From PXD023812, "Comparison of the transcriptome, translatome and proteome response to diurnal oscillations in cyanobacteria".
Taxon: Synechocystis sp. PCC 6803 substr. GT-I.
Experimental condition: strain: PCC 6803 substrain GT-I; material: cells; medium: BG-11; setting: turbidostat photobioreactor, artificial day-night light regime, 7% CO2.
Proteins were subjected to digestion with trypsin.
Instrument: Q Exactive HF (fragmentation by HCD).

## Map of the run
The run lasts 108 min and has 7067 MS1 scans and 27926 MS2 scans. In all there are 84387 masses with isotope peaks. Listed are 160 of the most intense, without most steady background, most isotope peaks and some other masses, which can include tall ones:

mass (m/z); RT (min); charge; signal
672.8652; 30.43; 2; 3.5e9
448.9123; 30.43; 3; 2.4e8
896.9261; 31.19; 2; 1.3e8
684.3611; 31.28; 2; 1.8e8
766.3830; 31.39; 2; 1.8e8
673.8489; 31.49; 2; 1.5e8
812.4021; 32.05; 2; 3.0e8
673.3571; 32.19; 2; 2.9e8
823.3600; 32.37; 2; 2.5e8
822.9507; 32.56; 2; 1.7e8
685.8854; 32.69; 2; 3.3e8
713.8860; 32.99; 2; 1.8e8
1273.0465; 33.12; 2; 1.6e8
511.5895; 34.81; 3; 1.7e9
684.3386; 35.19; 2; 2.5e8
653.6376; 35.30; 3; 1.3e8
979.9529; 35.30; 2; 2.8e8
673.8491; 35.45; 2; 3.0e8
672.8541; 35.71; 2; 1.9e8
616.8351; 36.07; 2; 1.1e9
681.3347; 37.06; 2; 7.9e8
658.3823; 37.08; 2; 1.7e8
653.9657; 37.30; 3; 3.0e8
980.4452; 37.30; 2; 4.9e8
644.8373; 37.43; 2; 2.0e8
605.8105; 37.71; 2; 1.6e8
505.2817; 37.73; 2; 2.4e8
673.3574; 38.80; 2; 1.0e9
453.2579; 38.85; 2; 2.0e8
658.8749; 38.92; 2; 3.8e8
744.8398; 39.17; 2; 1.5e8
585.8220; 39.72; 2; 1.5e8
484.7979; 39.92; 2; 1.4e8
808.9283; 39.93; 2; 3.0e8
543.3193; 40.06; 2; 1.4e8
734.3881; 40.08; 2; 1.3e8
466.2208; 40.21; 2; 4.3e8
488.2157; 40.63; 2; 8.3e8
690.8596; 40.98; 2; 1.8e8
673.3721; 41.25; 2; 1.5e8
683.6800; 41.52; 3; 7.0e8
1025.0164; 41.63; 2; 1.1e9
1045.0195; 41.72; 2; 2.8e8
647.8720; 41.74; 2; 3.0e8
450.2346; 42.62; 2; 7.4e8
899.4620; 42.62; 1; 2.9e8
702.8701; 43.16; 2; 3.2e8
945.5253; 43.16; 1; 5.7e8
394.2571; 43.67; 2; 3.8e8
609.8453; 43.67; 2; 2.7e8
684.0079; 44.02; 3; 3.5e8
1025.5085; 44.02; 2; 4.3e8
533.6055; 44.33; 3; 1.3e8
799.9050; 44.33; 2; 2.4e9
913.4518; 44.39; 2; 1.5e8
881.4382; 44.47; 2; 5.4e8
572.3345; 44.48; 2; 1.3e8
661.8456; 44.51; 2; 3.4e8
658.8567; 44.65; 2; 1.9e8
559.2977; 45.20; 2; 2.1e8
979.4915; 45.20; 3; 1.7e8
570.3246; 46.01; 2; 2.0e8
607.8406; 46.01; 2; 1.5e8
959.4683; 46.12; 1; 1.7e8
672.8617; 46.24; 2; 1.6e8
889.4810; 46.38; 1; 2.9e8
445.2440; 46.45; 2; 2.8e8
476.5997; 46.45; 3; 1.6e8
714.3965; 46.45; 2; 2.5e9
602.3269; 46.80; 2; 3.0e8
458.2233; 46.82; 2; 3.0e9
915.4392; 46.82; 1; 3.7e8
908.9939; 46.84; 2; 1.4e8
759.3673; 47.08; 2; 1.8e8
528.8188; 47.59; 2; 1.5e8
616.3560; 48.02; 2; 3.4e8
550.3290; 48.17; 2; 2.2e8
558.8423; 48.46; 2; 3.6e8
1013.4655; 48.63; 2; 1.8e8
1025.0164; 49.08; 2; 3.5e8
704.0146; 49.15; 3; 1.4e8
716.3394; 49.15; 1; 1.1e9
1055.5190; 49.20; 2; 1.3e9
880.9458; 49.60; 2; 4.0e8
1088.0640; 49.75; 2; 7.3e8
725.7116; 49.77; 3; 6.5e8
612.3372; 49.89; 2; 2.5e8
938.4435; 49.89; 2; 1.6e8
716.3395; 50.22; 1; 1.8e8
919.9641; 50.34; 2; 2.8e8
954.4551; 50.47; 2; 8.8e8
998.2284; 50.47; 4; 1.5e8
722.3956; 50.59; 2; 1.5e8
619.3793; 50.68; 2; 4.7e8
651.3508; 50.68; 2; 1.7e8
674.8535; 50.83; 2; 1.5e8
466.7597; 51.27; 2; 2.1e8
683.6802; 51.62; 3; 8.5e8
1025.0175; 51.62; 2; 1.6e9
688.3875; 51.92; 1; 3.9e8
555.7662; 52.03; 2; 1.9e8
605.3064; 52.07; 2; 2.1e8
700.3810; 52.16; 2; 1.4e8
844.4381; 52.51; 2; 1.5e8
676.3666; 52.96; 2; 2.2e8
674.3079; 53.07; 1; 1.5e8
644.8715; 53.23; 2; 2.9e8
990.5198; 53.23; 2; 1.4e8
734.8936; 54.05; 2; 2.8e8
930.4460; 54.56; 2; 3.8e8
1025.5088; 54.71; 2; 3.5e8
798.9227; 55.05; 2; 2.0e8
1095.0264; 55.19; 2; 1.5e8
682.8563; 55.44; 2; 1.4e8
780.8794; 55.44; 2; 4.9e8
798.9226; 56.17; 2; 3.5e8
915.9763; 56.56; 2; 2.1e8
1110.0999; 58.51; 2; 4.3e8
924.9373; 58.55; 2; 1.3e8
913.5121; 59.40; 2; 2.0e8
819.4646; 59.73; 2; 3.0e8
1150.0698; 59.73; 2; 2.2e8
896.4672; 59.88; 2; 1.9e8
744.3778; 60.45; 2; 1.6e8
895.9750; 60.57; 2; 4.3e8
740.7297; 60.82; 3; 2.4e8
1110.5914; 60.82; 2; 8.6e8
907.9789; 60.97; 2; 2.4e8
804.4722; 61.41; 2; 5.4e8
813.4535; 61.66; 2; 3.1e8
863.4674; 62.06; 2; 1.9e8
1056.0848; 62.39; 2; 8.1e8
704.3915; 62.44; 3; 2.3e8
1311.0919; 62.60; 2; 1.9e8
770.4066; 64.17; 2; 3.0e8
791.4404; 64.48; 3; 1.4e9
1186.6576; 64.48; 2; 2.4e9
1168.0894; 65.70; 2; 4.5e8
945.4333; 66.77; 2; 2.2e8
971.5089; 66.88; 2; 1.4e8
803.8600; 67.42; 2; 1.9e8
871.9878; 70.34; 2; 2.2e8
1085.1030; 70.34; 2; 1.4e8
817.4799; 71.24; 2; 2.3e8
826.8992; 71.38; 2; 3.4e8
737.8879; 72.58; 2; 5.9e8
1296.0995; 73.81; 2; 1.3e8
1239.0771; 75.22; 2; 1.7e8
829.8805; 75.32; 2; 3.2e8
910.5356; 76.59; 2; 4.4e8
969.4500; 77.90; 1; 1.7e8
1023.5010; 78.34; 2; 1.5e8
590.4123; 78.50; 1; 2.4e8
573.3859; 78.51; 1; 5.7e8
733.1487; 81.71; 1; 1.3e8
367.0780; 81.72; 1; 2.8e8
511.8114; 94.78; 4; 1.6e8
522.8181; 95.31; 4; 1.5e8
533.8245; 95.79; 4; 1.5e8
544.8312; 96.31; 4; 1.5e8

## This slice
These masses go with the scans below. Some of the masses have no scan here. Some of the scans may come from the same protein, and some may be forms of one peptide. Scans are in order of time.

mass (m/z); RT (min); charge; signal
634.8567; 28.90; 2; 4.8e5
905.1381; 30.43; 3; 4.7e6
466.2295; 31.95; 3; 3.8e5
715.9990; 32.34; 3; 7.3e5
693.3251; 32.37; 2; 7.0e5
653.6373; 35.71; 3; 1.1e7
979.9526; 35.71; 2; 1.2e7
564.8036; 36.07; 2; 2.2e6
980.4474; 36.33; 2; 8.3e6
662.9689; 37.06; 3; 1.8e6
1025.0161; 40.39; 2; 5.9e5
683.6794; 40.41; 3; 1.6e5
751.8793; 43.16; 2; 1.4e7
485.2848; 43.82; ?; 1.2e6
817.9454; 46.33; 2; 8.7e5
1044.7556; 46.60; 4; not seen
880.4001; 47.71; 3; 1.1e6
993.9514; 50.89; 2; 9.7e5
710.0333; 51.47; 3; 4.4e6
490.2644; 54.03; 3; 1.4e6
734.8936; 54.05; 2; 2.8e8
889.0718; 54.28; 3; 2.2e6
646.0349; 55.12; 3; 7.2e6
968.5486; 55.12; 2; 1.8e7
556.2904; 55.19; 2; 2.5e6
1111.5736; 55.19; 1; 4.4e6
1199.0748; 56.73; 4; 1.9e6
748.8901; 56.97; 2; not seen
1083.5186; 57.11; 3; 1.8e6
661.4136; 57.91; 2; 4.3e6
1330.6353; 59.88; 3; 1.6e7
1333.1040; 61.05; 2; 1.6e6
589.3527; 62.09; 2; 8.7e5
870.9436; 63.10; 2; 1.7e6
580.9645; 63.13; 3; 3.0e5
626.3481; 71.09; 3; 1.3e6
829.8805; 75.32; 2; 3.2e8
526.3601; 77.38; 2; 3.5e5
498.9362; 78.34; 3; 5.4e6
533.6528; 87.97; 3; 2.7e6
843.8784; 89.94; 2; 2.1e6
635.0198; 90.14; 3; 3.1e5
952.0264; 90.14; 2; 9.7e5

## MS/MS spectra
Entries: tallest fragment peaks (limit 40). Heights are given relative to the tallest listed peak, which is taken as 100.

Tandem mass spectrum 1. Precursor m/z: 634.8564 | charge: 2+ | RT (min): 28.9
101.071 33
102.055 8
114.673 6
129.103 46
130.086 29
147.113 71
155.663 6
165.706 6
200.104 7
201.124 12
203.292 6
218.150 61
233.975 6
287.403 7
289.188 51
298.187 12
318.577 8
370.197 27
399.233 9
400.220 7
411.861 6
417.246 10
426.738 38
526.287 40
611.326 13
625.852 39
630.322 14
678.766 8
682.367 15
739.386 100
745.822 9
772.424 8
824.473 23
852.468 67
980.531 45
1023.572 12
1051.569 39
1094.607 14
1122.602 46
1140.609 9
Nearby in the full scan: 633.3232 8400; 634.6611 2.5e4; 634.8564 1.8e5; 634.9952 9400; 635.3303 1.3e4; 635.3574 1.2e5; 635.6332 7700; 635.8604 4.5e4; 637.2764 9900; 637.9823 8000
Marked peaks: 147.11 y1+ +K, 218.15 y2+ +A, 289.19 y3+ +A, 417.25 y4+ +Q, 298.19 b2+ +[Formyl]-LR, 611.33 b5+ +QAN, 682.37 b6+ +A, 739.39 b7+ +G, 370.20 b7++, 852.47 b8+ +L, 426.74 b8++, 980.53 b9+ +Q, 1051.57 b10+ +A, 526.29 b10++, 1122.60 b11+ +A, 129.10 y1-H2O+, 130.09 y1-NH3+, 201.12 y2-NH3+, 399.23 y4-H2O+, 400.22 y4-NH3+, 824.47 a8+, 1023.57 a10+, 1094.61 a11+, 625.85 precursor-H2O++, 200.10 internal QA, 101.07 immonium Q
Top hit: [Formyl]-LRQANAGLQAAK
Probability: 75%

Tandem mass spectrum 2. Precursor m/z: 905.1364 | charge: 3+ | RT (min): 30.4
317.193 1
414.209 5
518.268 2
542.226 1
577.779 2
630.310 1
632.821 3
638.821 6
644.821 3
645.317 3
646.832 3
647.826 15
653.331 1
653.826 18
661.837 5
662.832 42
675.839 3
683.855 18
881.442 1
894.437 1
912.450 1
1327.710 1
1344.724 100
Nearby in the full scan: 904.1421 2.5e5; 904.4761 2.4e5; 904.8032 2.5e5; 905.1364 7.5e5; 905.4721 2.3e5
Marked peaks: -
Top hit: unknown

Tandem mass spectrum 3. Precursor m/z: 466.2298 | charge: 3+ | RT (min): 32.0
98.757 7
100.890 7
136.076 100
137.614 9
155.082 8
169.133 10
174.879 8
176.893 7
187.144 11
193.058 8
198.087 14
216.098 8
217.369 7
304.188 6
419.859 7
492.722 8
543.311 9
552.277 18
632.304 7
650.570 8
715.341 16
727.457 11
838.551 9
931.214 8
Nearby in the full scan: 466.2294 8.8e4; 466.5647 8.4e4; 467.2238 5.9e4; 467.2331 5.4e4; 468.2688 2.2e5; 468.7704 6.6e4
Marked peaks: -
Top hit: none found

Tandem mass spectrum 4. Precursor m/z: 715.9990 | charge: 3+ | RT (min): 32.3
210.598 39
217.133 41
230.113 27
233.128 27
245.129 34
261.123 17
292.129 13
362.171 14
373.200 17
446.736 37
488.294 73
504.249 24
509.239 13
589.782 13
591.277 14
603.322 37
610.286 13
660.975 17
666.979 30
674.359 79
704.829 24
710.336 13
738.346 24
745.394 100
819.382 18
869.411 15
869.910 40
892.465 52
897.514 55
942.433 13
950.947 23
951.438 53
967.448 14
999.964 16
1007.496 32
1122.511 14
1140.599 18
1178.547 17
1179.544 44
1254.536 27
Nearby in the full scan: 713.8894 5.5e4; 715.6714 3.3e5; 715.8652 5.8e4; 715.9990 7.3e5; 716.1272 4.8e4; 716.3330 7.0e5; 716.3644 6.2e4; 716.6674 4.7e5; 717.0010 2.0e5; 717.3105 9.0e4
Marked peaks: 488.29 y4+, 603.32 y5+ +D, 674.36 y6+ +A, 745.39 y7+ +A, 373.20 y7++, 892.47 y8+ +F, 446.74 y8++, 1007.50 y9+ +N[Deamidated], 504.25 y9++, 1122.51 y10+ +N[Deamidated], 1179.54 y11+ +G, 704.83 y13++ +TQ, 819.38 y15++ +TQ, 869.91 y16++ +T, 951.44 y17++ +Y, 999.96 y18++ +P, 666.98 y18+++, 245.13 b2+ +FP, 509.24 b4+ +YT, 610.29 b5+ +T, 738.35 b6+ +Q, 967.45 b8+ +TQ, 1254.54 b11+ +GN[Deamidated]N[Deamidated], 942.43 y17-H2O++, 217.13 a2+, 230.11 internal TQ, 233.13 internal PY-CO, 261.12 internal PY, 362.17 internal PYT, 591.28 internal PYTTQ
Top hit: FPYTTQTQGN[Deamidated]N[Deamidated]FAADQRGK
Probability: 95%

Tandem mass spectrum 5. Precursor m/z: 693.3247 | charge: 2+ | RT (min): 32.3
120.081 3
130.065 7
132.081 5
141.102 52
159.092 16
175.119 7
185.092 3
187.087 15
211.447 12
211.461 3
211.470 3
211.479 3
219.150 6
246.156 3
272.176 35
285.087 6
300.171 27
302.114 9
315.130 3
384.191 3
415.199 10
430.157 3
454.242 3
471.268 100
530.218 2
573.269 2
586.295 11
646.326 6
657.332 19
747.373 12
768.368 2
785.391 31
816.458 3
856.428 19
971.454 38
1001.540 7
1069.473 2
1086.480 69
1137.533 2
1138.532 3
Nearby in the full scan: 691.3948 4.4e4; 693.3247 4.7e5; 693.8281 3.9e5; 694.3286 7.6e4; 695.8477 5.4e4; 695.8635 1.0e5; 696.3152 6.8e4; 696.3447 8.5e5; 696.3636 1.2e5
Marked peaks: 175.12 y1+ +R, 246.16 y2+ +A, 471.27 y4+ +PQ, 586.30 y5+ +D, 657.33 y6+ +A, 785.39 y7+ +Q, 856.43 y8+ +A, 971.45 y9+ +N[Deamidated], 1086.48 y10+ +D, 300.17 b2+ +LW, 415.20 b3+ +D, 454.24 y4-NH3+, 768.37 y7-NH3+, 384.19 y7-H2O++, 272.18 a2+, 302.11 internal WD, 315.13 internal N[Deamidated]AQ, 430.16 internal DN[Deamidated]AQ, 159.09 immonium W
Top hit: LWDN[Deamidated]AQADPQAR
Probability: 99%

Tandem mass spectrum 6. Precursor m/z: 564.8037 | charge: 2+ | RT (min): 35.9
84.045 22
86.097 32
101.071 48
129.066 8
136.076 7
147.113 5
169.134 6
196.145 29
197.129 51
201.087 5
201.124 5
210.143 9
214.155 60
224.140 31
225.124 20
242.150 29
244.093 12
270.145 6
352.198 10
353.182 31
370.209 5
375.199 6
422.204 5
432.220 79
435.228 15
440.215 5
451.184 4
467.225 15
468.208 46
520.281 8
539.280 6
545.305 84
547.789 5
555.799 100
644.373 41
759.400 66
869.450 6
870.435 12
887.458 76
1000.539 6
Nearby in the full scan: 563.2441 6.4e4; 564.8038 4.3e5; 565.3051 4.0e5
Marked peaks: 375.20 y3+ +REA, 432.22 y4+ +G, 545.31 y5+ +L, 644.37 y6+ +V, 759.40 y7+ +D, 887.46 y8+ +Q, 1000.54 y9+ +L, 242.15 b2+ +QL, 370.21 b3+ +Q, 520.28 b9++, 201.09 y2-H2O+, 869.45 y8-H2O+, 870.44 y8-NH3+, 435.23 y8-H2O++, 224.14 b2-H2O+, 225.12 b2-NH3+, 352.20 b3-H2O+, 353.18 b3-NH3+, 467.23 b4-H2O+, 468.21 b4-NH3+, 101.07 a1+, 214.16 a2+, 555.80 precursor-H2O++, 244.09 internal QD, 84.05 immonium E-H2O, 86.10 immonium L/I
Top hit: QLQDVLGREA
Probability: 99%

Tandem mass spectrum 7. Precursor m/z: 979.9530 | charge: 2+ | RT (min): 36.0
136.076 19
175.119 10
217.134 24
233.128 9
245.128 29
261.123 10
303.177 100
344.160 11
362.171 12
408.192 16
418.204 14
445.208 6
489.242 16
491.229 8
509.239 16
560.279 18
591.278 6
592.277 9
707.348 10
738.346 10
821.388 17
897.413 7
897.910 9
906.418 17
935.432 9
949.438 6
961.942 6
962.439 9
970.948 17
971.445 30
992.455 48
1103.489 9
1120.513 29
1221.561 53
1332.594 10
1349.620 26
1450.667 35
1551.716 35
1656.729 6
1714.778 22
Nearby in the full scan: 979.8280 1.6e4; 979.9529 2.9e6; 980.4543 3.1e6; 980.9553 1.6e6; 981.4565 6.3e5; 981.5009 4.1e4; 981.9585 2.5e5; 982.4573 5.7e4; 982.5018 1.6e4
Compared with scan 4, this peptide measures about 187.08 Da lighter. Recurring here: scan 4's b2+, b4+ and b6+. Moved by the same mass, divided by the ion's charge: scan 4's y10+ to 935.43 (y8+ here), y11+ to 992.46 (y9+ here), y18++ to 906.42 (y16++ here).
Marked peaks: 175.12 y1+ +R, 303.18 y2+ +Q, 418.20 y3+ +D, 489.24 y4+ +A, 560.28 y5+ +A, 707.35 y6+ +F, 821.39 y7+ +N, 935.43 y8+ +N, 992.46 y9+ +G, 1120.51 y10+ +Q, 1221.56 y11+ +T, 1349.62 y12+ +Q, 1450.67 y13+ +T, 1551.72 y14+ +T, 1714.78 y15+ +Y, 906.42 y16++ +P, 245.13 b2+ +FP, 408.19 b3+ +Y, 509.24 b4+ +T, 738.35 b6+ +TQ, 1656.73 b15+, 1103.49 y10-NH3+, 1332.59 y12-NH3+, 897.41 y16-H2O++, 897.91 y16-NH3++, 491.23 b4-H2O+, 592.28 b5-H2O+, 949.44 b8-H2O+, 217.13 a2+, 970.95 precursor-H2O++, 971.45 precursor-NH3++, 233.13 internal PY-CO, 261.12 internal PY, 344.16 internal PYT-H2O, 362.17 internal PYT, 591.28 internal PYTTQ, 136.08 immonium Y
Top hit: FPYTTQTQGNNFAADQR
Probability: 99%

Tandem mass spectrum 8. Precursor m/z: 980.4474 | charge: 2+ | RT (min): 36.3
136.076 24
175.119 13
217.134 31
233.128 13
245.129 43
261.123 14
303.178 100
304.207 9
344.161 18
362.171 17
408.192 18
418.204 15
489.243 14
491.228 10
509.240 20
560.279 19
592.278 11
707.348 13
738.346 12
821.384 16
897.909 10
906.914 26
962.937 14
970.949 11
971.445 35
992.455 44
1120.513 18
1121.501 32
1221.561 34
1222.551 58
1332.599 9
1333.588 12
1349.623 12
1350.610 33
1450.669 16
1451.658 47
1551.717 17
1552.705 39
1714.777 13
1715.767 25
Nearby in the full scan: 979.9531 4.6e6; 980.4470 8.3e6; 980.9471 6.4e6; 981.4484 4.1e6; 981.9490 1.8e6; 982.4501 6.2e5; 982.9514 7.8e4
Relative to scan 7, the neutral mass is about 0.99 Da heavier. The peaks in common include that scan's y1+, y2+, y3+, y4+, y5+, y6+, y7+ and y9+. Shifted by that mass: scan 7's y10+ to 1121.50, y11+ to 1222.55, y12+ to 1350.61, y13+ to 1451.66, y14+ to 1552.71.
Marked peaks: 175.12 y1+ +R, 303.18 y2+ +Q, 418.20 y3+ +D, 489.24 y4+ +A, 560.28 y5+ +A, 707.35 y6+ +F, 821.38 y7+ +N, 992.46 y9+ +GN, 1121.50 y10+ +Q[Deamidated], 1222.55 y11+ +T, 1350.61 y12+ +Q, 1451.66 y13+ +T, 1552.71 y14+ +T, 1715.77 y15+ +Y, 906.91 y16++ +P, 245.13 b2+ +FP, 408.19 b3+ +Y, 509.24 b4+ +T, 738.35 b6+ +TQ, 1332.60 y12-H2O+, 1333.59 y12-NH3+, 897.91 y16-H2O++, 491.23 b4-H2O+, 592.28 b5-H2O+, 217.13 a2+, 971.45 precursor-H2O++, 233.13 internal PY-CO, 261.12 internal PY, 344.16 internal PYT-H2O, 362.17 internal PYT, 136.08 immonium Y
Top hit: FPYTTQTQ[Deamidated]GNNFAADQR
Probability: 95%

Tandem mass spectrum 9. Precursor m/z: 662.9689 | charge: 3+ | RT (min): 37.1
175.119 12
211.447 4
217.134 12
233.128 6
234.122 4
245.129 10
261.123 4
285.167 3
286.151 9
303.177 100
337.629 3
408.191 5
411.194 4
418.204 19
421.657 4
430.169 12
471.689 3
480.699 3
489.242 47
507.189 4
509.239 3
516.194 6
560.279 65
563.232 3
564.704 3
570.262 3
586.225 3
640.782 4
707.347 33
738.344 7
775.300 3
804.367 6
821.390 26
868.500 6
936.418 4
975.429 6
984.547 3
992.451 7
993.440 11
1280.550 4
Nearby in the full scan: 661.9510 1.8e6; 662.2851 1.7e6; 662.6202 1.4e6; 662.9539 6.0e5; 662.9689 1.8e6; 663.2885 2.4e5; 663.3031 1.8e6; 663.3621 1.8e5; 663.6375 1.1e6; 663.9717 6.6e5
Relative to scan 7, the neutral mass is about 27.99 Da heavier. The peaks in common include scan 7's y1+, y2+, y3+, y4+, y5+, y6+, y7+ and y9+.
Marked peaks: 175.12 y1+ +R, 303.18 y2+ +Q, 418.20 y3+ +D, 489.24 y4+ +A, 560.28 y5+ +A, 707.35 y6+ +F, 821.39 y7+ +N, 411.19 y7++, 992.45 y9+ +GN, 245.13 b2+ +FP, 408.19 b3+ +Y, 509.24 b4+ +T, 738.34 b6+ +TQ, 1280.55 b11+, 285.17 y2-H2O+, 286.15 y2-NH3+, 804.37 y7-NH3+, 975.43 y9-NH3+, 217.13 a2+, 233.13 internal PY-CO, 261.12 internal PY
Top hit: FPYTTQT[Formyl]QGNNFAADQR
Probability: 80%
Competing matches: FPYTT[Formyl]QTQGNNFAADQR - 5%
The peaks do not settle the modification site.

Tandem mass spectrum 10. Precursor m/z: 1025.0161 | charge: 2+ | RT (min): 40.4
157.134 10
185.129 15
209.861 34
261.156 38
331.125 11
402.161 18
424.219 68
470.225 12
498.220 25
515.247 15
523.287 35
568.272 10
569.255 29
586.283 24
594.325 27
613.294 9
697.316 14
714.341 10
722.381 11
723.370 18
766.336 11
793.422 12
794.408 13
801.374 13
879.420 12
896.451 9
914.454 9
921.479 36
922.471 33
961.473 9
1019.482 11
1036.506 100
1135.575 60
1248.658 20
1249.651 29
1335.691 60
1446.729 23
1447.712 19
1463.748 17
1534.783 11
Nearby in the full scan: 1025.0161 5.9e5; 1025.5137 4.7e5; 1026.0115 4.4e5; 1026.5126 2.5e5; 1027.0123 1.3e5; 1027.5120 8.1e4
Marked peaks: 261.16 y2+ +NK, 424.22 y3+ +Y, 523.29 y4+ +V, 594.33 y5+ +A, 722.38 y6+ +Q, 793.42 y7+ +A, 921.48 y9+ +GA, 1036.51 y10+ +N[Deamidated], 1135.58 y11+ +V, 1248.66 y12+ +L, 1335.69 y13+ +S, 1463.75 y14+ +Q, 1534.78 y15+ +A, 185.13 b2+ +AL, 515.25 b5+ +TDN, 586.28 b6+ +A, 714.34 b7+ +Q, 801.37 b8+ +S, 914.45 b9+ +L, 1019.48 y10-NH3+, 1446.73 y14-NH3+, 723.37 y14-H2O++, 498.22 b5-NH3+, 568.27 b6-H2O+, 569.26 b6-NH3+, 697.32 b7-NH3+, 896.45 b9-H2O+, 157.13 a2+, 331.13 internal TDN, 402.16 internal TDNA, 1249.65 y12+ isotope
Top hit: ALTDNAQSLVN[Deamidated]GAAQAVYNK
Probability: 95%

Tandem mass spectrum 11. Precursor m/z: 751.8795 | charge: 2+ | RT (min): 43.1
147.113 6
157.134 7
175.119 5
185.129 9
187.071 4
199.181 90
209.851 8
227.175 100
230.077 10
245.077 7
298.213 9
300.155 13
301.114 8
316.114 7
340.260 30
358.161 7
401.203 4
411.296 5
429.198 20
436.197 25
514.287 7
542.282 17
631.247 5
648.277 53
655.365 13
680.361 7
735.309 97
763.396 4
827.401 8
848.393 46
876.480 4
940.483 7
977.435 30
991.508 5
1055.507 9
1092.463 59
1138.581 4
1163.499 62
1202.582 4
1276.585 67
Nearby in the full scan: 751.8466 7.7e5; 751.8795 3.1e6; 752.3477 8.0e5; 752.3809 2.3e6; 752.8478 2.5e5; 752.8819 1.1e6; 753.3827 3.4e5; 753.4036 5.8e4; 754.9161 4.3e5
Marked peaks: 175.12 y1+ +R, 436.20 y3+ +TC[Carbamidomethyl], 648.28 y5+ +PD, 735.31 y6+ +S, 848.39 y7+ +I, 977.44 y8+ +E, 1092.46 y9+ +D, 1163.50 y10+ +A, 1276.59 y11+ +L, 227.18 b2+ +II, 340.26 b3+ +L, 411.30 b4+ +A, 655.37 b6+ +DE, 631.25 y5-NH3+, 199.18 a2+, 157.13 internal LA-CO, 185.13 internal LA, 187.07 internal AD, 245.08 internal DE, 298.21 internal ILA, 300.16 internal LAD, 316.11 internal ADE, 358.16 internal DEI, 429.20 internal LADE
Top hit: IILADEISPDTC[Carbamidomethyl]R
Probability: 99%

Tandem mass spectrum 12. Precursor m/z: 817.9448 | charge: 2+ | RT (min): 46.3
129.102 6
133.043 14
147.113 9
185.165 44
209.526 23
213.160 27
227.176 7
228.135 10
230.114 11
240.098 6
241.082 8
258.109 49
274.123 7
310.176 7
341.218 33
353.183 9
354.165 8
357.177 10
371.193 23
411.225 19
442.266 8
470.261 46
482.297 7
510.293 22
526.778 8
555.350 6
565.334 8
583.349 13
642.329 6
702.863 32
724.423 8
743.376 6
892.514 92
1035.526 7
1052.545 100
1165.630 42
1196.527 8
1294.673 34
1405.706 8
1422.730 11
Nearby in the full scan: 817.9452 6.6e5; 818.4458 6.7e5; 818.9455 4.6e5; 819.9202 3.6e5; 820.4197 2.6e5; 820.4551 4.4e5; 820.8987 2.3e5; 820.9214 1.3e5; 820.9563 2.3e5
Marked peaks: 147.11 y1+ +K, 310.18 y2+ +Y, 411.23 y3+ +T, 510.29 y4+ +V, 724.42 y6+ +TI, 892.51 y8+ +PA, 1052.55 y9+ +C[Carbamidomethyl], 526.78 y9++, 1165.63 y10+ +I, 1294.67 y11+ +E, 1422.73 y12+ +Q, 213.16 b2+ +LV, 341.22 b3+ +Q, 470.26 b4+ +E, 583.35 b5+ +I, 743.38 b6+ +C[Carbamidomethyl], 129.10 y1-H2O+, 1035.53 y9-NH3+, 1405.71 y12-NH3+, 702.86 y12-H2O++, 565.33 b5-H2O+, 185.17 a2+, 442.27 a4+, 555.35 a5+, 228.14 internal VQ, 230.11 internal QE-CO, 240.10 internal QE-H2O, 258.11 internal QE, 274.12 internal IC[Carbamidomethyl], 353.18 internal QEI-H2O, 357.18 internal VQE, 371.19 internal QEI, 482.30 internal PATIV, 133.04 immonium C(cam)
Top hit: LVQEIC[Carbamidomethyl]PATIVTYK
Probability: 99%

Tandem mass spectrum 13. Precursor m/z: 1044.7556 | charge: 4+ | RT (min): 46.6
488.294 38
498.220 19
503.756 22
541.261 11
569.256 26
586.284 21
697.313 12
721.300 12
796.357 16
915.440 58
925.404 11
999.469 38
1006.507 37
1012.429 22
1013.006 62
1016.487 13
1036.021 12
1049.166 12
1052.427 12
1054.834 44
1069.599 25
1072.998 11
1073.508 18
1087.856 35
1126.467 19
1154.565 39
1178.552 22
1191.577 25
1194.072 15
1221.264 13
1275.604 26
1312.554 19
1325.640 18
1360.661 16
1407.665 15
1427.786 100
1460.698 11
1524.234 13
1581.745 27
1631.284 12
Marked peaks: 488.29 y4+, 1006.51 y9+, 503.76 y9++, 1178.55 y11+ +GN[Deamidated], 1407.67 y13+ +TQ, 999.47 y18++, 1073.00 y19++ +F, 1194.07 y21++ +NK, 1275.60 y22++ +Y, 1360.66 y24++ +AV, 1524.23 y28++, 1016.49 y28+++, 586.28 b6+, 498.22 b5-NH3+, 569.26 b6-NH3+, 697.31 b7-NH3+, 1073.51 y19++ isotope
Top hit: ALTDNAQSLVNGAAQAVYNKFPYTTQTQGN[Deamidated]NFAADQRGK selected as M+2
Probability: 90%

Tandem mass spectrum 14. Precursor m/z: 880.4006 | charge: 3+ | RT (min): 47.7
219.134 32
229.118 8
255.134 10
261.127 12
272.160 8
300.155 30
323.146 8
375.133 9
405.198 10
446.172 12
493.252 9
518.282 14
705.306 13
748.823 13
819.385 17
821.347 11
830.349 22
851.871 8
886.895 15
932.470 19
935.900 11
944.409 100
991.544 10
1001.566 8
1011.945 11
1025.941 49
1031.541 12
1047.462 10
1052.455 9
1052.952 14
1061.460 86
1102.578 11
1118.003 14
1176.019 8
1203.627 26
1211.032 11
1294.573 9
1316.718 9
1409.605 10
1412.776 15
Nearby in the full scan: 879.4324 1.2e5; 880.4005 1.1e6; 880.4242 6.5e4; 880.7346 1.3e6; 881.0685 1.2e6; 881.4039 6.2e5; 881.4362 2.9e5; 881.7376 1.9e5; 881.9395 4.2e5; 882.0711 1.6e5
Marked peaks: 219.13 y2+ +LS, 405.20 y4+ +N[Deamidated]A, 518.28 y5+ +I, 323.15 b3+ +ANH, 493.25 b5+ +GL, 1294.57 b13+, 1409.61 b14+ +N[Deamidated], 705.31 b14++, 748.82 b15++ +S, 830.35 b16++ +Y, 886.90 b17++ +L, 944.41 b18++ +D, 1025.94 b19++ +Y, 1061.46 b20++ +A, 1118.00 b21++ +I, 1211.03 b23++ +N[Deamidated]A, 272.16 y3-H2O+, 821.35 b16-H2O++, 935.90 b18-NH3++, 1052.46 b20-H2O++, 1052.95 b20-NH3++, 229.12 internal LD, 300.16 internal AIN[Deamidated]
Top hit: ANHGLSGDARDEAN[Deamidated]SYLDYAIN[Deamidated]ALS
Probability: 95%

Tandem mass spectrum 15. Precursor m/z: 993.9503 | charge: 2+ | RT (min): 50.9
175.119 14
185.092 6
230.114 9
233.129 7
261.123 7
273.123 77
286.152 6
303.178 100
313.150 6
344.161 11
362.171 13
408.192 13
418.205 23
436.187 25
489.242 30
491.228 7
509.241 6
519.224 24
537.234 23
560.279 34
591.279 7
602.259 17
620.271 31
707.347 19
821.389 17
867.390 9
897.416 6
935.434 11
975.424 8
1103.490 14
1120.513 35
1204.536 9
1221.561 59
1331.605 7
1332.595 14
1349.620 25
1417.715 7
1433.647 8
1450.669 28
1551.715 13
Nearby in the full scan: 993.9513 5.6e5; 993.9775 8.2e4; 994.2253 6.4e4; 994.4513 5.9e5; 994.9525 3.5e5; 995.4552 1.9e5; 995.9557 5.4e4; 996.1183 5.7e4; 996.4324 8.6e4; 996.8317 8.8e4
Relative to scan 7, this peptide measures about 27.99 Da heavier. Recurring here: that scan's y6+, y7+, y8+, y10+, y11+, y12+, y13+ and y14+. Shifted by that mass: scan 7's b2+ to 273.12, b3+ to 436.19, b4+ to 537.23.
Marked peaks: 175.12 y1+ +R, 303.18 y2+ +Q, 418.21 y3+ +D, 489.24 y4+ +A, 560.28 y5+ +A, 707.35 y6+ +F, 821.39 y7+ +N, 935.43 y8+ +N, 1120.51 y10+ +QG, 1221.56 y11+ +T, 1349.62 y12+ +Q, 1450.67 y13+ +T, 1551.72 y14+ +T, 273.12 b2+ +[Formyl]-FP, 436.19 b3+ +Y, 537.23 b4+ +T, 867.39 b7+ +TQT, 286.15 y2-NH3+, 975.42 y9-NH3+, 1103.49 y10-NH3+, 1204.54 y11-NH3+, 1331.61 y12-H2O+, 1332.60 y12-NH3+, 1433.65 y13-NH3+, 897.42 y16-H2O++, 519.22 b4-H2O+, 620.27 b5-H2O+, 408.19 a3+, 509.24 a4+, 230.11 internal TQ, 233.13 internal PY-CO, 261.12 internal PY, 344.16 internal PYT-H2O, 362.17 internal PYT, 591.28 internal PYTTQ
Top hit: [Formyl]-FPYTTQTQGNNFAADQR
Probability: 85%

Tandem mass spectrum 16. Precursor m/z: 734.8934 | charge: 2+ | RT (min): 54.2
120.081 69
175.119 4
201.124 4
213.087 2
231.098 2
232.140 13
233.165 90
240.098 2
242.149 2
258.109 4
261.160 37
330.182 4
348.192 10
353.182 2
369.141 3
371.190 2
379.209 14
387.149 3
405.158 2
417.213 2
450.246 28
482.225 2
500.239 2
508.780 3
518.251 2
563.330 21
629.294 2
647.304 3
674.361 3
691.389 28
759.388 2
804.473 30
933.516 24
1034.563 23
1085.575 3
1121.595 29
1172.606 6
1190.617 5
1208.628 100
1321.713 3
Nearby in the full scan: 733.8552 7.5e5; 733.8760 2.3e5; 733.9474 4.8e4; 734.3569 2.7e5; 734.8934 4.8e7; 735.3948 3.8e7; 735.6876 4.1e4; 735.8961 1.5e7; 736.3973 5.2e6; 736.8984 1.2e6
Marked peaks: 175.12 y1+ +R, 232.14 y2+ +G, 379.21 y3+ +F, 450.25 y4+ +A, 563.33 y5+ +I, 691.39 y6+ +Q, 804.47 y7+ +L, 933.52 y8+ +E, 1034.56 y9+ +T, 1121.60 y10+ +S, 1208.63 y11+ +S, 1321.71 y12+ +L, 261.16 b2+ +FL, 348.19 b3+ +S, 674.36 y6-NH3+, 508.78 y9-H2O++, 1190.62 y11-H2O+, 330.18 b3-H2O+, 417.21 b4-H2O+, 647.30 b6-H2O+, 233.17 a2+, 201.12 internal LS, 213.09 internal TE-H2O, 231.10 internal TE, 242.15 internal LQ, 353.18 internal ELQ-H2O, 371.19 internal ELQ, 120.08 immonium F
Top hit: FLSSTELQIAFGR
Probability: 99%

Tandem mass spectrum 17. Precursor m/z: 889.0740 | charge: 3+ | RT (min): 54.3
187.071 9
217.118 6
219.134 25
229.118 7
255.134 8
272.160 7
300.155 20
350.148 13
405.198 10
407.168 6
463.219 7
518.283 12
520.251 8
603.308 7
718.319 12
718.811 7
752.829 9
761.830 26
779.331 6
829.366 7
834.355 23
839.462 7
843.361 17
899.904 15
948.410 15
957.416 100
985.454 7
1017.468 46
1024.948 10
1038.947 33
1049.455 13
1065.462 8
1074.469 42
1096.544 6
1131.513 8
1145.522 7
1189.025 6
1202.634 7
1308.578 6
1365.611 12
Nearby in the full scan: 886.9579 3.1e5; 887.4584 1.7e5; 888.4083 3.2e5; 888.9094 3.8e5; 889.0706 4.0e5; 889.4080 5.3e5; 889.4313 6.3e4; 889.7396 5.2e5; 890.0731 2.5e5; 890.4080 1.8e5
Marked peaks: 219.13 y2+ +LS, 718.81 b14++, 1131.51 b21++, 272.16 y3-H2O+
Top hit: ANHGLS[Formyl]GDARDEANSYLDYAINALS
Probability: 20%
Competing matches: [Formyl]-ANHGLSGDARDEANSYLDYAINALS - 10%
The peaks do not settle the modification site.

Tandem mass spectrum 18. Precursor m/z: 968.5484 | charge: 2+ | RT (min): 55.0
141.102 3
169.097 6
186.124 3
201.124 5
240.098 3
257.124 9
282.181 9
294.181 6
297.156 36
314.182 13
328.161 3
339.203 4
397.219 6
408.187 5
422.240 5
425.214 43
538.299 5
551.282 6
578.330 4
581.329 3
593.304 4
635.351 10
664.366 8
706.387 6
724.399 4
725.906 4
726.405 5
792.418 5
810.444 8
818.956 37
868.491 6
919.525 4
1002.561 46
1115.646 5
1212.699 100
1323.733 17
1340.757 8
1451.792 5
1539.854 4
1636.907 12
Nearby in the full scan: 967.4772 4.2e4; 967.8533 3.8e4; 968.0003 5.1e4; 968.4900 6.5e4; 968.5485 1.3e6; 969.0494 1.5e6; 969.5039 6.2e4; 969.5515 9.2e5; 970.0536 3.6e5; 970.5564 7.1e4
Marked peaks: 294.18 y2+ +FK, 422.24 y3+ +Q, 551.28 y4+ +E, 664.37 y5+ +L, 792.42 y6+ +Q, 1002.56 y8+ +PL, 1115.65 y9+ +L, 1212.70 y10+ +P, 1340.76 y11+ +Q, 1539.85 y13+ +AQ, 1636.91 y14+ +P, 818.96 y14++, 868.49 y15++ +V, 201.12 b2+ +IS, 724.40 b7+, 1323.73 y11-NH3+, 1451.79 y12-NH3+, 725.91 y12-H2O++, 726.41 y12-NH3++, 810.44 y14-NH3++, 282.18 b3-H2O+, 578.33 b6-H2O+, 706.39 b7-H2O+, 141.10 internal PA-CO, 169.10 internal PA, 257.12 internal QQ, 297.16 internal PAQ, 328.16 internal AQQ, 339.20 internal QPL, 425.21 internal PAQQ, 581.33 internal PLQLE, 635.35 internal PAQQPL
Top hit: ISVPAQQPLPLQLEQFK
Probability: 99%

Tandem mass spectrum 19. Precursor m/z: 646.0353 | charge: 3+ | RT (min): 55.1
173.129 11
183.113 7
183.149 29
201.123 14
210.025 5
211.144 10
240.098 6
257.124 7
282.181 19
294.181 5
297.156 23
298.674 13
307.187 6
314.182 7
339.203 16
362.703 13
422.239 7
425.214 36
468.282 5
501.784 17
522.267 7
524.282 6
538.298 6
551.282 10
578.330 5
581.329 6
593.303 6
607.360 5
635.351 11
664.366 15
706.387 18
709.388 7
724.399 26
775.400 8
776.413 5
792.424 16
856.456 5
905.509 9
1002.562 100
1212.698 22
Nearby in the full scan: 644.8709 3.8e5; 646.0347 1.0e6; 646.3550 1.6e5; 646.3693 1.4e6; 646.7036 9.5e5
The same neutral mass as scan 18, in a different charge state and at about the same time. Shared peaks include scan 18's b7+, y2+, y3+, y4+, y5+, y6+, y8+ and y10+.
Marked peaks: 294.18 y2+ +FK, 422.24 y3+ +Q, 551.28 y4+ +E, 664.37 y5+ +L, 792.42 y6+ +Q, 905.51 y7+ +L, 1002.56 y8+ +P, 501.78 y8++, 1212.70 y10+ +PL, 201.12 b2+ +IS, 468.28 b5+ +VPA, 724.40 b7+ +QQ, 775.40 y6-NH3+, 183.11 b2-H2O+, 282.18 b3-H2O+, 578.33 b6-H2O+, 706.39 b7-H2O+, 173.13 a2+, 183.15 internal PL-CO, 211.14 internal PL, 257.12 internal QQ, 297.16 internal PAQ, 339.20 internal QPL, 425.21 internal PAQQ, 522.27 internal PAQQP, 581.33 internal PLQLE, 635.35 internal PAQQPL, 709.39 internal PLQLEQ
Top hit: ISVPAQQPLPLQLEQFK
Probability: 99%

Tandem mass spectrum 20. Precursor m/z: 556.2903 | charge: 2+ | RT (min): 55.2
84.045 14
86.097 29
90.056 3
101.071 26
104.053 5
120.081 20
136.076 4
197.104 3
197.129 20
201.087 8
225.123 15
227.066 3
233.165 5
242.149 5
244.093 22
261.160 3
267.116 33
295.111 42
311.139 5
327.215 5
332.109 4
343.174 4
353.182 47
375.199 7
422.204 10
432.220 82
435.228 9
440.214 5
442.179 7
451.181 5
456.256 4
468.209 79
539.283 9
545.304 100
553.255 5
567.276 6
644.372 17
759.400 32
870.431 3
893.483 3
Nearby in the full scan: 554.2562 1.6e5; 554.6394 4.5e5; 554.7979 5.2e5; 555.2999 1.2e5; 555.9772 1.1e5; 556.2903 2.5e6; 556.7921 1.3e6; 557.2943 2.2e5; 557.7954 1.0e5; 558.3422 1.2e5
Compared with scan 6, the neutral mass is about 17.03 Da lighter. Recurring here: scan 6's y3+, y4+, y5+, y6+ and y7+. Shifted by that mass: scan 6's b2+ to 225.12, b3+ to 353.18.
Marked peaks: 90.06 y1+ +A, 375.20 y3+ +RE, 432.22 y4+ +G, 545.30 y5+ +L, 644.37 y6+ +V, 759.40 y7+ +D, 225.12 b2+ +[Gln->pyro-Glu]-QL, 353.18 b3+ +Q, 468.21 b4+ +D, 567.28 b5+ +V, 893.48 b8+ +LGR, 201.09 y2-H2O+, 870.43 y8-NH3+, 435.23 y8-H2O++, 451.18 b4-NH3+, 84.05 a1+, 197.13 a2+, 440.21 a4+, 539.28 a5+, 242.15 internal LQ, 244.09 internal QD, 327.22 internal LGR, 343.17 internal GRE, 456.26 internal LGRE, 86.10 immonium L/I, 101.07 immonium Q
Top hit: [Gln->pyro-Glu]-QLQDVLGREA
Probability: 99%

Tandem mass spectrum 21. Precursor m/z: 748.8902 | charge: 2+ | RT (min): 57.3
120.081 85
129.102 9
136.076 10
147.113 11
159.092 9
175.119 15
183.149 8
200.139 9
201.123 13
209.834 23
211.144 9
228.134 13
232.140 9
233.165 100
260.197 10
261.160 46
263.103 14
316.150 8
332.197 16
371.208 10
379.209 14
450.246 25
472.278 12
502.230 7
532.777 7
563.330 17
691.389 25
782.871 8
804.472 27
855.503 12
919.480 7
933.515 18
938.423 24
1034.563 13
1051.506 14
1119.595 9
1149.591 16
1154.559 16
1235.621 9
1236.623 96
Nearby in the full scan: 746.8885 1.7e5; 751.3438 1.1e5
Relative to scan 16, this peptide measures about 27.99 Da heavier. The peaks in common include that scan's y2+, y3+, y4+, y5+, y6+, y7+, y8+ and y9+. Moved by the same mass: that scan's y10+ to 1149.59, y11+ to 1236.62.
Marked peaks: 175.12 y1+ +R, 232.14 y2+ +G, 379.21 y3+ +F, 450.25 y4+ +A, 563.33 y5+ +I, 691.39 y6+ +Q, 804.47 y7+ +L, 933.52 y8+ +E, 1034.56 y9+ +T, 1149.59 y10+ +S[Formyl], 1236.62 y11+ +S, 261.16 b2+ +FL, 233.17 a2+, 201.12 internal LS, 316.15 internal LSS[Formyl], 332.20 internal IAF, 120.08 immonium F
Top hit: FLSS[Formyl]TELQIAFGR
Probability: 90%

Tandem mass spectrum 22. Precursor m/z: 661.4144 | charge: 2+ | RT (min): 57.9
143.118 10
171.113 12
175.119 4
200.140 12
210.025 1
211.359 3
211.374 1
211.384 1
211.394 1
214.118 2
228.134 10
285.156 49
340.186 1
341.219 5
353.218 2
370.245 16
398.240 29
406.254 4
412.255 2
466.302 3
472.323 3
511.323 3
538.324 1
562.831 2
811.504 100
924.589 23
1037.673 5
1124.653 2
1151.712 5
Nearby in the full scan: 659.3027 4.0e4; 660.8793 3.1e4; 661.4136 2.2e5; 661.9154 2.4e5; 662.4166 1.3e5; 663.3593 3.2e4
Marked peaks: 175.12 y1+ +R, 472.32 y4+ +VVV, 811.50 y7+ +PLE, 406.25 y7++, 924.59 y8+ +I, 1037.67 y9+ +I, 1151.71 y10+ +N, 171.11 b2+ +AV, 285.16 b3+ +N, 398.24 b4+ +I, 511.32 b5+ +I, 143.12 a2+, 370.25 a4+, 200.14 internal NI-CO, 214.12 internal VN, 228.13 internal NI, 340.19 internal PLE, 341.22 internal NII, 538.32 internal PLEVV
Top hit: AVNIIPLEVVVR
Probability: 99%

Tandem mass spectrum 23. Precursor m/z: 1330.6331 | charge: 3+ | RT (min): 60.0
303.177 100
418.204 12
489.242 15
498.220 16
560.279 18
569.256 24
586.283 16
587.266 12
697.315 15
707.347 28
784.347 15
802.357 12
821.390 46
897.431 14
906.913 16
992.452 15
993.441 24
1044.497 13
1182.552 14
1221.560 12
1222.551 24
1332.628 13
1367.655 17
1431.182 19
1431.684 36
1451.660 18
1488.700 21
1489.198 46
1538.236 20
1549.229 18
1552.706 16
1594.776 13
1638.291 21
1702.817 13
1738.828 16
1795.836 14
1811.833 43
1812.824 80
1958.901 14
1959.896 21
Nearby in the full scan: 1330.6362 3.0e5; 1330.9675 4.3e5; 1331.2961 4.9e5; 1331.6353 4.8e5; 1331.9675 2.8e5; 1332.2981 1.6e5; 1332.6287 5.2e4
Marked peaks: 303.18 y2+ +QR, 418.20 y3+ +D, 489.24 y4+ +A, 560.28 y5+ +A, 707.35 y6+ +F, 821.39 y7+ +N, 993.44 y9+ +GN[Deamidated], 1222.55 y11+ +TQ, 1451.66 y13+ +TQ, 1552.71 y14+ +T, 1812.82 y16+ +PY, 906.91 y16++, 1959.90 y17+ +F, 1044.50 y18++ +K, 1367.66 y24++, 1431.68 y26++ +GA, 1488.70 y27++ +N, 1538.24 y28++ +V, 1594.78 y29++ +L, 1638.29 y30++ +S, 1702.82 y31++ +Q[Deamidated], 586.28 b6+, 802.36 b8+ +Q[Deamidated]S, 498.22 b5-NH3+, 569.26 b6-NH3+, 697.32 b7-H2O+, 784.35 b8-H2O+, 897.43 b9-H2O+, 1489.20 y27++ isotope
Top hit: ALTDNAQ[Deamidated]SLVNGAAQAVYNKFPYTTQTQGN[Deamidated]NFAADQR
Probability: 45%
Competing matches: ALTDN[Deamidated]AQSLVNGAAQAVYNKFPYTTQTQGN[Deamidated]NFAADQR - 40%
The peaks do not settle the modification site.

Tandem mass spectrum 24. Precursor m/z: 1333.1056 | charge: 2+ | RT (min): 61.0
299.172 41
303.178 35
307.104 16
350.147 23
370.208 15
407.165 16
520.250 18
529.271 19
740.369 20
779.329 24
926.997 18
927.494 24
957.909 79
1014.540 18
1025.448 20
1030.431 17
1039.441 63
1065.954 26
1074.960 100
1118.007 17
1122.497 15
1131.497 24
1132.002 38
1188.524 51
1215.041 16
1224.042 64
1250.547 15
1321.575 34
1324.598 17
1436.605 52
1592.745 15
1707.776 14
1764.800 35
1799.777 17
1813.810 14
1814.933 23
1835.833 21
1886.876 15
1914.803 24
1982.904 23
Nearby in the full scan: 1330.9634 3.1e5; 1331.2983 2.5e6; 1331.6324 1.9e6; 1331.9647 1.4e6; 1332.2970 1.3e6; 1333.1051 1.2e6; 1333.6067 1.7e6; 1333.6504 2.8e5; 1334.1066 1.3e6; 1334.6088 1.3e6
Marked peaks: 1122.50 b11+, 1436.61 b14+ +EAN, 1799.78 b17+ +SYL, 1914.80 b18+ +D, 957.91 b18++, 1039.44 b19++ +Y, 1074.96 b20++ +A, 1131.50 b21++ +I, 1188.52 b22++ +N, 1224.04 b23++ +A, 1982.90 y18-H2O+, 1030.43 b19-H2O++, 1065.95 b20-H2O++, 1215.04 b23-H2O++, 1324.60 precursor-NH3++, 299.17 internal AIN, 370.21 internal AINA, 1132.00 b21++ isotope
Top hit: ANHGLS[Formyl]GDARDEANSYLDYAINALS
Probability: 30%

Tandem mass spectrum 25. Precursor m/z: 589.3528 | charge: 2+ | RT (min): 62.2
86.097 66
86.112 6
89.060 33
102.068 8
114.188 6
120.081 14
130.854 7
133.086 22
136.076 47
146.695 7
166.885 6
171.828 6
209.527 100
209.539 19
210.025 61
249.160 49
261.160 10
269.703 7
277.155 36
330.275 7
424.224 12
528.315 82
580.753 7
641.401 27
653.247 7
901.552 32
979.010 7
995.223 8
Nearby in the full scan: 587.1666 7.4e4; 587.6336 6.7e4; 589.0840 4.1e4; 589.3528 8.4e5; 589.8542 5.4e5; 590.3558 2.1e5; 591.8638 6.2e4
Marked peaks: 261.16 y3+ +GGK, 528.32 y6+ +PGL, 641.40 y7+ +L, 901.55 y9+ +FL, 277.16 b2+ +LY, 424.22 b3+ +F, 249.16 a2+, 86.10 immonium L/I, 120.08 immonium F, 136.08 immonium Y
Top hit: LYFLLPGLGGK
Probability: 99%

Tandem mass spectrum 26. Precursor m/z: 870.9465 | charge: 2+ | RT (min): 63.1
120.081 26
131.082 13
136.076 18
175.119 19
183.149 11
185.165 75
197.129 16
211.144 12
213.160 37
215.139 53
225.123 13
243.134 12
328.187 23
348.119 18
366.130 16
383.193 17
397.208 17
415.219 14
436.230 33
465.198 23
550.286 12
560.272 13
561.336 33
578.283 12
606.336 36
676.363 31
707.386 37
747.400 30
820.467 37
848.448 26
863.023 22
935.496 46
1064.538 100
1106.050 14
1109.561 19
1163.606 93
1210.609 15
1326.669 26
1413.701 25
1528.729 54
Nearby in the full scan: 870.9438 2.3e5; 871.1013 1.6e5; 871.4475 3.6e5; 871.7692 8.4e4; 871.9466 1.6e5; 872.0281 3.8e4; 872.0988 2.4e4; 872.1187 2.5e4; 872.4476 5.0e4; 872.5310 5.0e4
Marked peaks: 175.12 y1+ +R, 436.23 y3+ +FN, 606.34 y5+ +GI, 707.39 y6+ +T, 820.47 y7+ +L, 935.50 y8+ +D, 1064.54 y9+ +E, 1163.61 y10+ +V, 1326.67 y11+ +Y, 1413.70 y12+ +S, 1528.73 y13+ +D, 213.16 b2+ +VI, 328.19 b3+ +D, 415.22 b4+ +S, 578.28 b5+ +Y, 397.21 b4-H2O+, 560.27 b5-H2O+, 185.17 a2+, 550.29 a5+, 197.13 internal LT-H2O, 215.14 internal LT, 348.12 internal DSY-H2O, 366.13 internal DSY, 465.20 internal DSYV, 120.08 immonium F, 136.08 immonium Y
Top hit: VIDSYVEDLTGIFNR
Probability: 99%

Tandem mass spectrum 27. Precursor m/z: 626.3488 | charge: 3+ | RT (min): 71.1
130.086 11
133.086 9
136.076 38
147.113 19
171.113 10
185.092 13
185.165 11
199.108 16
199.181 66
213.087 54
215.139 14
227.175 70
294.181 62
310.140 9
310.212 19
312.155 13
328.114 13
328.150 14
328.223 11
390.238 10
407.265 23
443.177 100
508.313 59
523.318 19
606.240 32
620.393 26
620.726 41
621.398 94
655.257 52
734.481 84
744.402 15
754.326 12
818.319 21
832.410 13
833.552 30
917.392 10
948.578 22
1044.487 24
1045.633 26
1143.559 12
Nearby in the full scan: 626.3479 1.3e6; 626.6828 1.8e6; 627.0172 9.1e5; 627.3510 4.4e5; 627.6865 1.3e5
Marked peaks: 147.11 y1+ +K, 294.18 y2+ +F, 407.27 y3+ +I, 508.31 y4+ +T, 621.40 y5+ +L, 734.48 y6+ +L, 833.55 y7+ +V, 948.58 y8+ +D, 1045.63 y9+ +P, 523.32 y9++, 744.40 y13++, 227.18 b2+ +IL, 390.24 b3+ +Y, 832.41 b7+, 1044.49 b9+ +PD, 1143.56 b10+ +V, 130.09 y1-NH3+, 199.18 a2+, 171.11 internal PT-CO, 185.09 internal DP-CO, 199.11 internal PT, 213.09 internal DP, 215.14 internal LT, 310.14 internal PTE-H2O, 310.21 internal LLT-H2O, 312.16 internal PDV, 328.11 internal DPD, 328.15 internal PTE, 328.22 internal LLT, 443.18 internal PTED, 655.26 internal PTEDPD, 136.08 immonium Y
Top hit: ILYPTEDPDVLLTIFK
Probability: 99%

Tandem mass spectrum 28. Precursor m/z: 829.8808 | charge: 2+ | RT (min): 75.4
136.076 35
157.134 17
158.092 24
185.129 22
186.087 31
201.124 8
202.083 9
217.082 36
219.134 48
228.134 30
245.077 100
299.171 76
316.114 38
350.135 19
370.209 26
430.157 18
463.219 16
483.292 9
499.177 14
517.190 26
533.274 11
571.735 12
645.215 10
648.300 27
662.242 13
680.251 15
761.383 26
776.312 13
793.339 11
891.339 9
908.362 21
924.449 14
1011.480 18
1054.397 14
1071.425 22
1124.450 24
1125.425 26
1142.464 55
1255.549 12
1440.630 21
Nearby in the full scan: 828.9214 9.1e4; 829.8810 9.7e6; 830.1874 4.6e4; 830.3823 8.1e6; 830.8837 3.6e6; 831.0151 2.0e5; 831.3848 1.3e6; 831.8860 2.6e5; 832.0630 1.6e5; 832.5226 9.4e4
Marked peaks: 219.13 y2+ +LS, 245.08 b2+ +DE, 316.11 b3+ +A, 430.16 b4+ +N, 517.19 b5+ +S, 680.25 b6+ +Y, 793.34 b7+ +L, 908.36 b8+ +D, 1071.43 b9+ +Y, 1142.46 b10+ +A, 1255.55 b11+ +I, 1440.63 b13+ +NA, 201.12 y2-H2O+, 499.18 b5-H2O+, 662.24 b6-H2O+, 776.31 b7-NH3+, 891.34 b8-NH3+, 1054.40 b9-NH3+, 1124.45 b10-H2O+, 217.08 a2+, 157.13 internal AI-CO, 158.09 internal AN-CO, 185.13 internal AI, 186.09 internal AN, 202.08 internal NS, 228.13 internal IN, 299.17 internal AIN, 350.14 internal DYA, 370.21 internal AINA, 463.22 internal LDYA, 136.08 immonium Y
Top hit: DEANSYLDYAINALS
Probability: 99%

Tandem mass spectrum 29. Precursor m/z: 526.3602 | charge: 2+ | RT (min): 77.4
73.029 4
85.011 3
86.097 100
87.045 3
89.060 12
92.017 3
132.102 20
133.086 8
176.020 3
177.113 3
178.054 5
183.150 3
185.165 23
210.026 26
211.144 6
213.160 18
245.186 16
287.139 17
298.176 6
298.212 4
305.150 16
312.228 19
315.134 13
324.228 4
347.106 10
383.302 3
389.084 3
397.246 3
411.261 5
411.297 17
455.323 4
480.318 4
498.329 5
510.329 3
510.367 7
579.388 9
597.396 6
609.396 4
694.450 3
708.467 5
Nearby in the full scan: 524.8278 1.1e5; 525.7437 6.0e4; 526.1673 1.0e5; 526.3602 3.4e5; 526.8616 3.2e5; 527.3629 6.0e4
Marked peaks: 132.10 y1+ +I, 245.19 y2+ +L, 455.32 y4+ +PL, 213.16 b2+ +VI, 312.23 b3+ +V, 411.30 b4+ +V, 510.37 b5+ +V, 597.40 b6+ +S, 694.45 b7+ +P, 579.39 b6-H2O+, 185.17 a2+, 383.30 a4+, 183.15 internal PL-CO, 211.14 internal PL, 298.18 internal SPL, 298.21 internal VVV, 324.23 internal PLL, 397.25 internal VSPL, 411.26 internal SPLL, 86.10 immonium L/I
Top hit: VIVVVSPLLI
Probability: 99%

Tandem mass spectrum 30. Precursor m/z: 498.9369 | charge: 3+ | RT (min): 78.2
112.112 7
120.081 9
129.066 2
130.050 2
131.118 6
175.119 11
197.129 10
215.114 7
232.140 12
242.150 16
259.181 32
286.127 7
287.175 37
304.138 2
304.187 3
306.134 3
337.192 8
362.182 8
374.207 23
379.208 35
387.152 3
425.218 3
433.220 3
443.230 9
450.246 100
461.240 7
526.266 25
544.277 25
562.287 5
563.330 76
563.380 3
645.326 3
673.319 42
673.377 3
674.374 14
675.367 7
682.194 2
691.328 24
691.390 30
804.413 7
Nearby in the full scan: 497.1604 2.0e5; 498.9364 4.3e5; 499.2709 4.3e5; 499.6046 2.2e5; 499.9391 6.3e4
Against scan 16, this peptide measures about 26.02 Da heavier. Recurring here: that scan's y1+, y2+, y3+, y4+, y5+ and y6+. Moved by the same mass: scan 16's b2+ to 287.18, b3+ to 374.21.
Marked peaks: 175.12 y1+ +R, 232.14 y2+ +G, 379.21 y3+ +F, 450.25 y4+ +A, 563.33 y5+ +I, 691.39 y6+ +Q, 287.18 b2+ +[Delta:H(2)C(2)]-FL, 374.21 b3+ +S, 461.24 b4+ +S, 562.29 b5+ +T, 691.33 b6+ +E, 804.41 b7+ +L, 215.11 y2-NH3+, 362.18 y3-NH3+, 433.22 y4-NH3+, 443.23 b4-H2O+, 544.28 b5-H2O+, 673.32 b6-H2O+, 259.18 a2+, 242.15 internal LQ, 120.08 immonium F
Top hit: [Delta:H(2)C(2)]-FLSSTELQIAFGR
Probability: 90%

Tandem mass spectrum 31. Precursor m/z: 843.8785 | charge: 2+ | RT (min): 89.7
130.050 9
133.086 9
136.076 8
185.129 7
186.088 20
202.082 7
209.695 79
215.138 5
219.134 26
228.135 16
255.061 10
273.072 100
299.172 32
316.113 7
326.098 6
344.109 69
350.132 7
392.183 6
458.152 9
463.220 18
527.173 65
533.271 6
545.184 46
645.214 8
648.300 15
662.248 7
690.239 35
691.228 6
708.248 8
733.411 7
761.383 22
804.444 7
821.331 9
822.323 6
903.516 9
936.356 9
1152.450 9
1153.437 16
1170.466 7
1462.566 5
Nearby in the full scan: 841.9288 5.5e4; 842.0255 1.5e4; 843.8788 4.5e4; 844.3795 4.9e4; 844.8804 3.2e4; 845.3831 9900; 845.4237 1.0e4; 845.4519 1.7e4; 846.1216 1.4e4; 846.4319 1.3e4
Compared with scan 28, this peptide measures about 28.00 Da heavier. The peaks in common include that scan's y2+. Moved by the same mass: scan 28's b2+ to 273.07, b3+ to 344.11, b4+ to 458.15, b5+ to 545.18, b6+ to 708.25.
Marked peaks: 219.13 y2+ +LS, 273.07 b2+ +[Formyl]-DE, 344.11 b3+ +A, 458.15 b4+ +N, 545.18 b5+ +S, 708.25 b6+ +Y, 821.33 b7+ +L, 936.36 b8+ +D, 1170.47 b10+ +YA, 255.06 b2-H2O+, 326.10 b3-H2O+, 527.17 b5-H2O+, 690.24 b6-H2O+, 691.23 b6-NH3+, 1152.45 b10-H2O+, 1153.44 b10-NH3+, 316.11 a3+, 185.13 internal AI, 186.09 internal AN, 202.08 internal NS, 228.14 internal IN, 299.17 internal AIN, 350.13 internal DYA, 392.18 internal YLD, 463.22 internal LDYA, 136.08 immonium Y
Top hit: [Formyl]-DEANSYLDYAINALS
Probability: 90%

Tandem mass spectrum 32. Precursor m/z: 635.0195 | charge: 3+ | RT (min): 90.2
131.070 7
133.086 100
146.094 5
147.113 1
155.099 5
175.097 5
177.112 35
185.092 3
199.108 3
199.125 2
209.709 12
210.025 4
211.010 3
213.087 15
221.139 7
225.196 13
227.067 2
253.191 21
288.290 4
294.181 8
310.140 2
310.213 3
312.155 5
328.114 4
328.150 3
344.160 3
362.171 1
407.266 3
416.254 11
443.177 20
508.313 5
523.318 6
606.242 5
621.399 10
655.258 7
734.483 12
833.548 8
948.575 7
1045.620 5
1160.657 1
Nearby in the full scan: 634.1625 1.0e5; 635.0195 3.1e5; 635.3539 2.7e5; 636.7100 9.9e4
Relative to scan 27, the neutral mass is about 26.01 Da heavier. Shared peaks include scan 27's y3+, y4+, y5+, y6+, y7+, y8+, y9+ and y9++. Shifted by that mass: scan 27's b2+ to 253.19, b3+ to 416.25.
Marked peaks: 147.11 y1+ +K, 294.18 y2+ +F, 407.27 y3+ +I, 508.31 y4+ +T, 621.40 y5+ +L, 734.48 y6+ +L, 833.55 y7+ +V, 948.58 y8+ +D, 1045.62 y9+ +P, 523.32 y9++, 1160.66 y10+ +D, 253.19 b2+ +[Delta:H(2)C(2)]-IL, 416.25 b3+ +Y, 225.20 a2+, 310.14 internal PTE-H2O, 312.16 internal PDV, 328.11 internal DPD, 328.15 internal PTE, 344.16 internal YPT-H2O, 362.17 internal YPT, 443.18 internal PTED, 655.26 internal PTEDPD
Top hit: [Delta:H(2)C(2)]-ILYPTEDPDVLLTIFK
Probability: 90%

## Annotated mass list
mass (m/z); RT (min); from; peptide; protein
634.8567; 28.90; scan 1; [Formyl]-LRQANAGLQAAK (uncertain); cpcA, if the peptide is right
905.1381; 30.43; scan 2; unassigned; -
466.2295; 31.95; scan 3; unassigned; -
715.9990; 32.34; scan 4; FPYTTQTQGN[Deamidated]N[Deamidated]FAADQRGK; cpcA
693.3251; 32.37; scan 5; LWDN[Deamidated]AQADPQAR; purC
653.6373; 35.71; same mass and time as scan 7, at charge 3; FPYTTQTQGNNFAADQR; cpcA
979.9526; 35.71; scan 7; FPYTTQTQGNNFAADQR; cpcA
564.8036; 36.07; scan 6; QLQDVLGREA; psbY
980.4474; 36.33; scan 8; FPYTTQTQ[Deamidated]GNNFAADQR; cpcA
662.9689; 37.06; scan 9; FPYTTQT[Formyl]QGNNFAADQR (site uncertain); cpcA
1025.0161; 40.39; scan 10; ALTDNAQSLVN[Deamidated]GAAQAVYNK; cpcA
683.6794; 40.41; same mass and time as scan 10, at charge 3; ALTDNAQSLVN[Deamidated]GAAQAVYNK; cpcA
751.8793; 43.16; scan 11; IILADEISPDTC[Carbamidomethyl]R; purC
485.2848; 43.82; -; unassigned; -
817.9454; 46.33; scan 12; LVQEIC[Carbamidomethyl]PATIVTYK; Sll0071 protein (Q55134)
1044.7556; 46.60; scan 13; ALTDNAQSLVNGAAQAVYNKFPYTTQTQGN[Deamidated]NFAADQRGK selected as M+2; cpcA
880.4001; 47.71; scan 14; ANHGLSGDARDEAN[Deamidated]SYLDYAIN[Deamidated]ALS; cpcA
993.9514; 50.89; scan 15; [Formyl]-FPYTTQTQGNNFAADQR; cpcA
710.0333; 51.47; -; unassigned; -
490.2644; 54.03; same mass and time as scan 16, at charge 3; FLSSTELQIAFGR; cpcA
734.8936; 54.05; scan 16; FLSSTELQIAFGR; cpcA
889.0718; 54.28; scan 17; ANHGLS[Formyl]GDARDEANSYLDYAINALS (only a guess); cpcA, if the peptide is right
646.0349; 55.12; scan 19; ISVPAQQPLPLQLEQFK; Slr1273 protein (P74185)
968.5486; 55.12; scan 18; ISVPAQQPLPLQLEQFK; Slr1273 protein (P74185)
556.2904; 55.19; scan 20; [Gln->pyro-Glu]-QLQDVLGREA; psbY
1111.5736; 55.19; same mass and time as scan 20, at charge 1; [Gln->pyro-Glu]-QLQDVLGREA; psbY
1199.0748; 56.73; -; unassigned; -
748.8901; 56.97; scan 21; FLSS[Formyl]TELQIAFGR; cpcA
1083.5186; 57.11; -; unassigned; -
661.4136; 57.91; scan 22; AVNIIPLEVVVR; purC
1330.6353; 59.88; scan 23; ALTDNAQ[Deamidated]SLVNGAAQAVYNKFPYTTQTQGN[Deamidated]NFAADQR (site uncertain); cpcA
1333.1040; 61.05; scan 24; ANHGLS[Formyl]GDARDEANSYLDYAINALS (only a guess); cpcA, if the peptide is right
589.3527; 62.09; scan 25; LYFLLPGLGGK; Sll0071 protein (Q55134)
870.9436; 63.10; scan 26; VIDSYVEDLTGIFNR; Sll0071 protein (Q55134)
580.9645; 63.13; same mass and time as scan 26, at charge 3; VIDSYVEDLTGIFNR; Sll0071 protein (Q55134)
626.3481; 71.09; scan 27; ILYPTEDPDVLLTIFK; purC
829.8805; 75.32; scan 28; DEANSYLDYAINALS; cpcA
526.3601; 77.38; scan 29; VIVVVSPLLI; psbY
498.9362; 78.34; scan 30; [Delta:H(2)C(2)]-FLSSTELQIAFGR; cpcA
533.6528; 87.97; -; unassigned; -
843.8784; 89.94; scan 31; [Formyl]-DEANSYLDYAINALS; cpcA
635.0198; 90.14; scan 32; [Delta:H(2)C(2)]-ILYPTEDPDVLLTIFK; purC
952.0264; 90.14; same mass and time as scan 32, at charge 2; [Delta:H(2)C(2)]-ILYPTEDPDVLLTIFK; purC

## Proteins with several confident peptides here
- Scans 4, 7, 8, 9, 10, 13, 14, 15, 16, 21, 23, 28, 30 and 31: 8 peptides of C-phycocyanin alpha subunit (cpcA, Q54715). These scans cover residues 18-30, 43-81 and 138-162 of its 162 residues. Scans 1, 17 and 24 may belong here too.
- Scans 5, 11, 22, 27 and 32: 4 peptides of Phosphoribosylaminoimidazole-succinocarboxamide synthase (purC, P73471). These scans cover residues 27-42, 96-107 and 201-225 of its 264 residues.
- Scans 6, 20 and 29: 2 peptides of Photosystem II reaction center protein Y (psbY, P73676). These scans cover residues 5-14 and 30-39 of its 39 residues.
- Scans 12, 25 and 26: 3 peptides of Sll0071 protein (sll0071, Q55134). These scans cover residues 4-14, 29-42 and 173-187 of its 333 residues.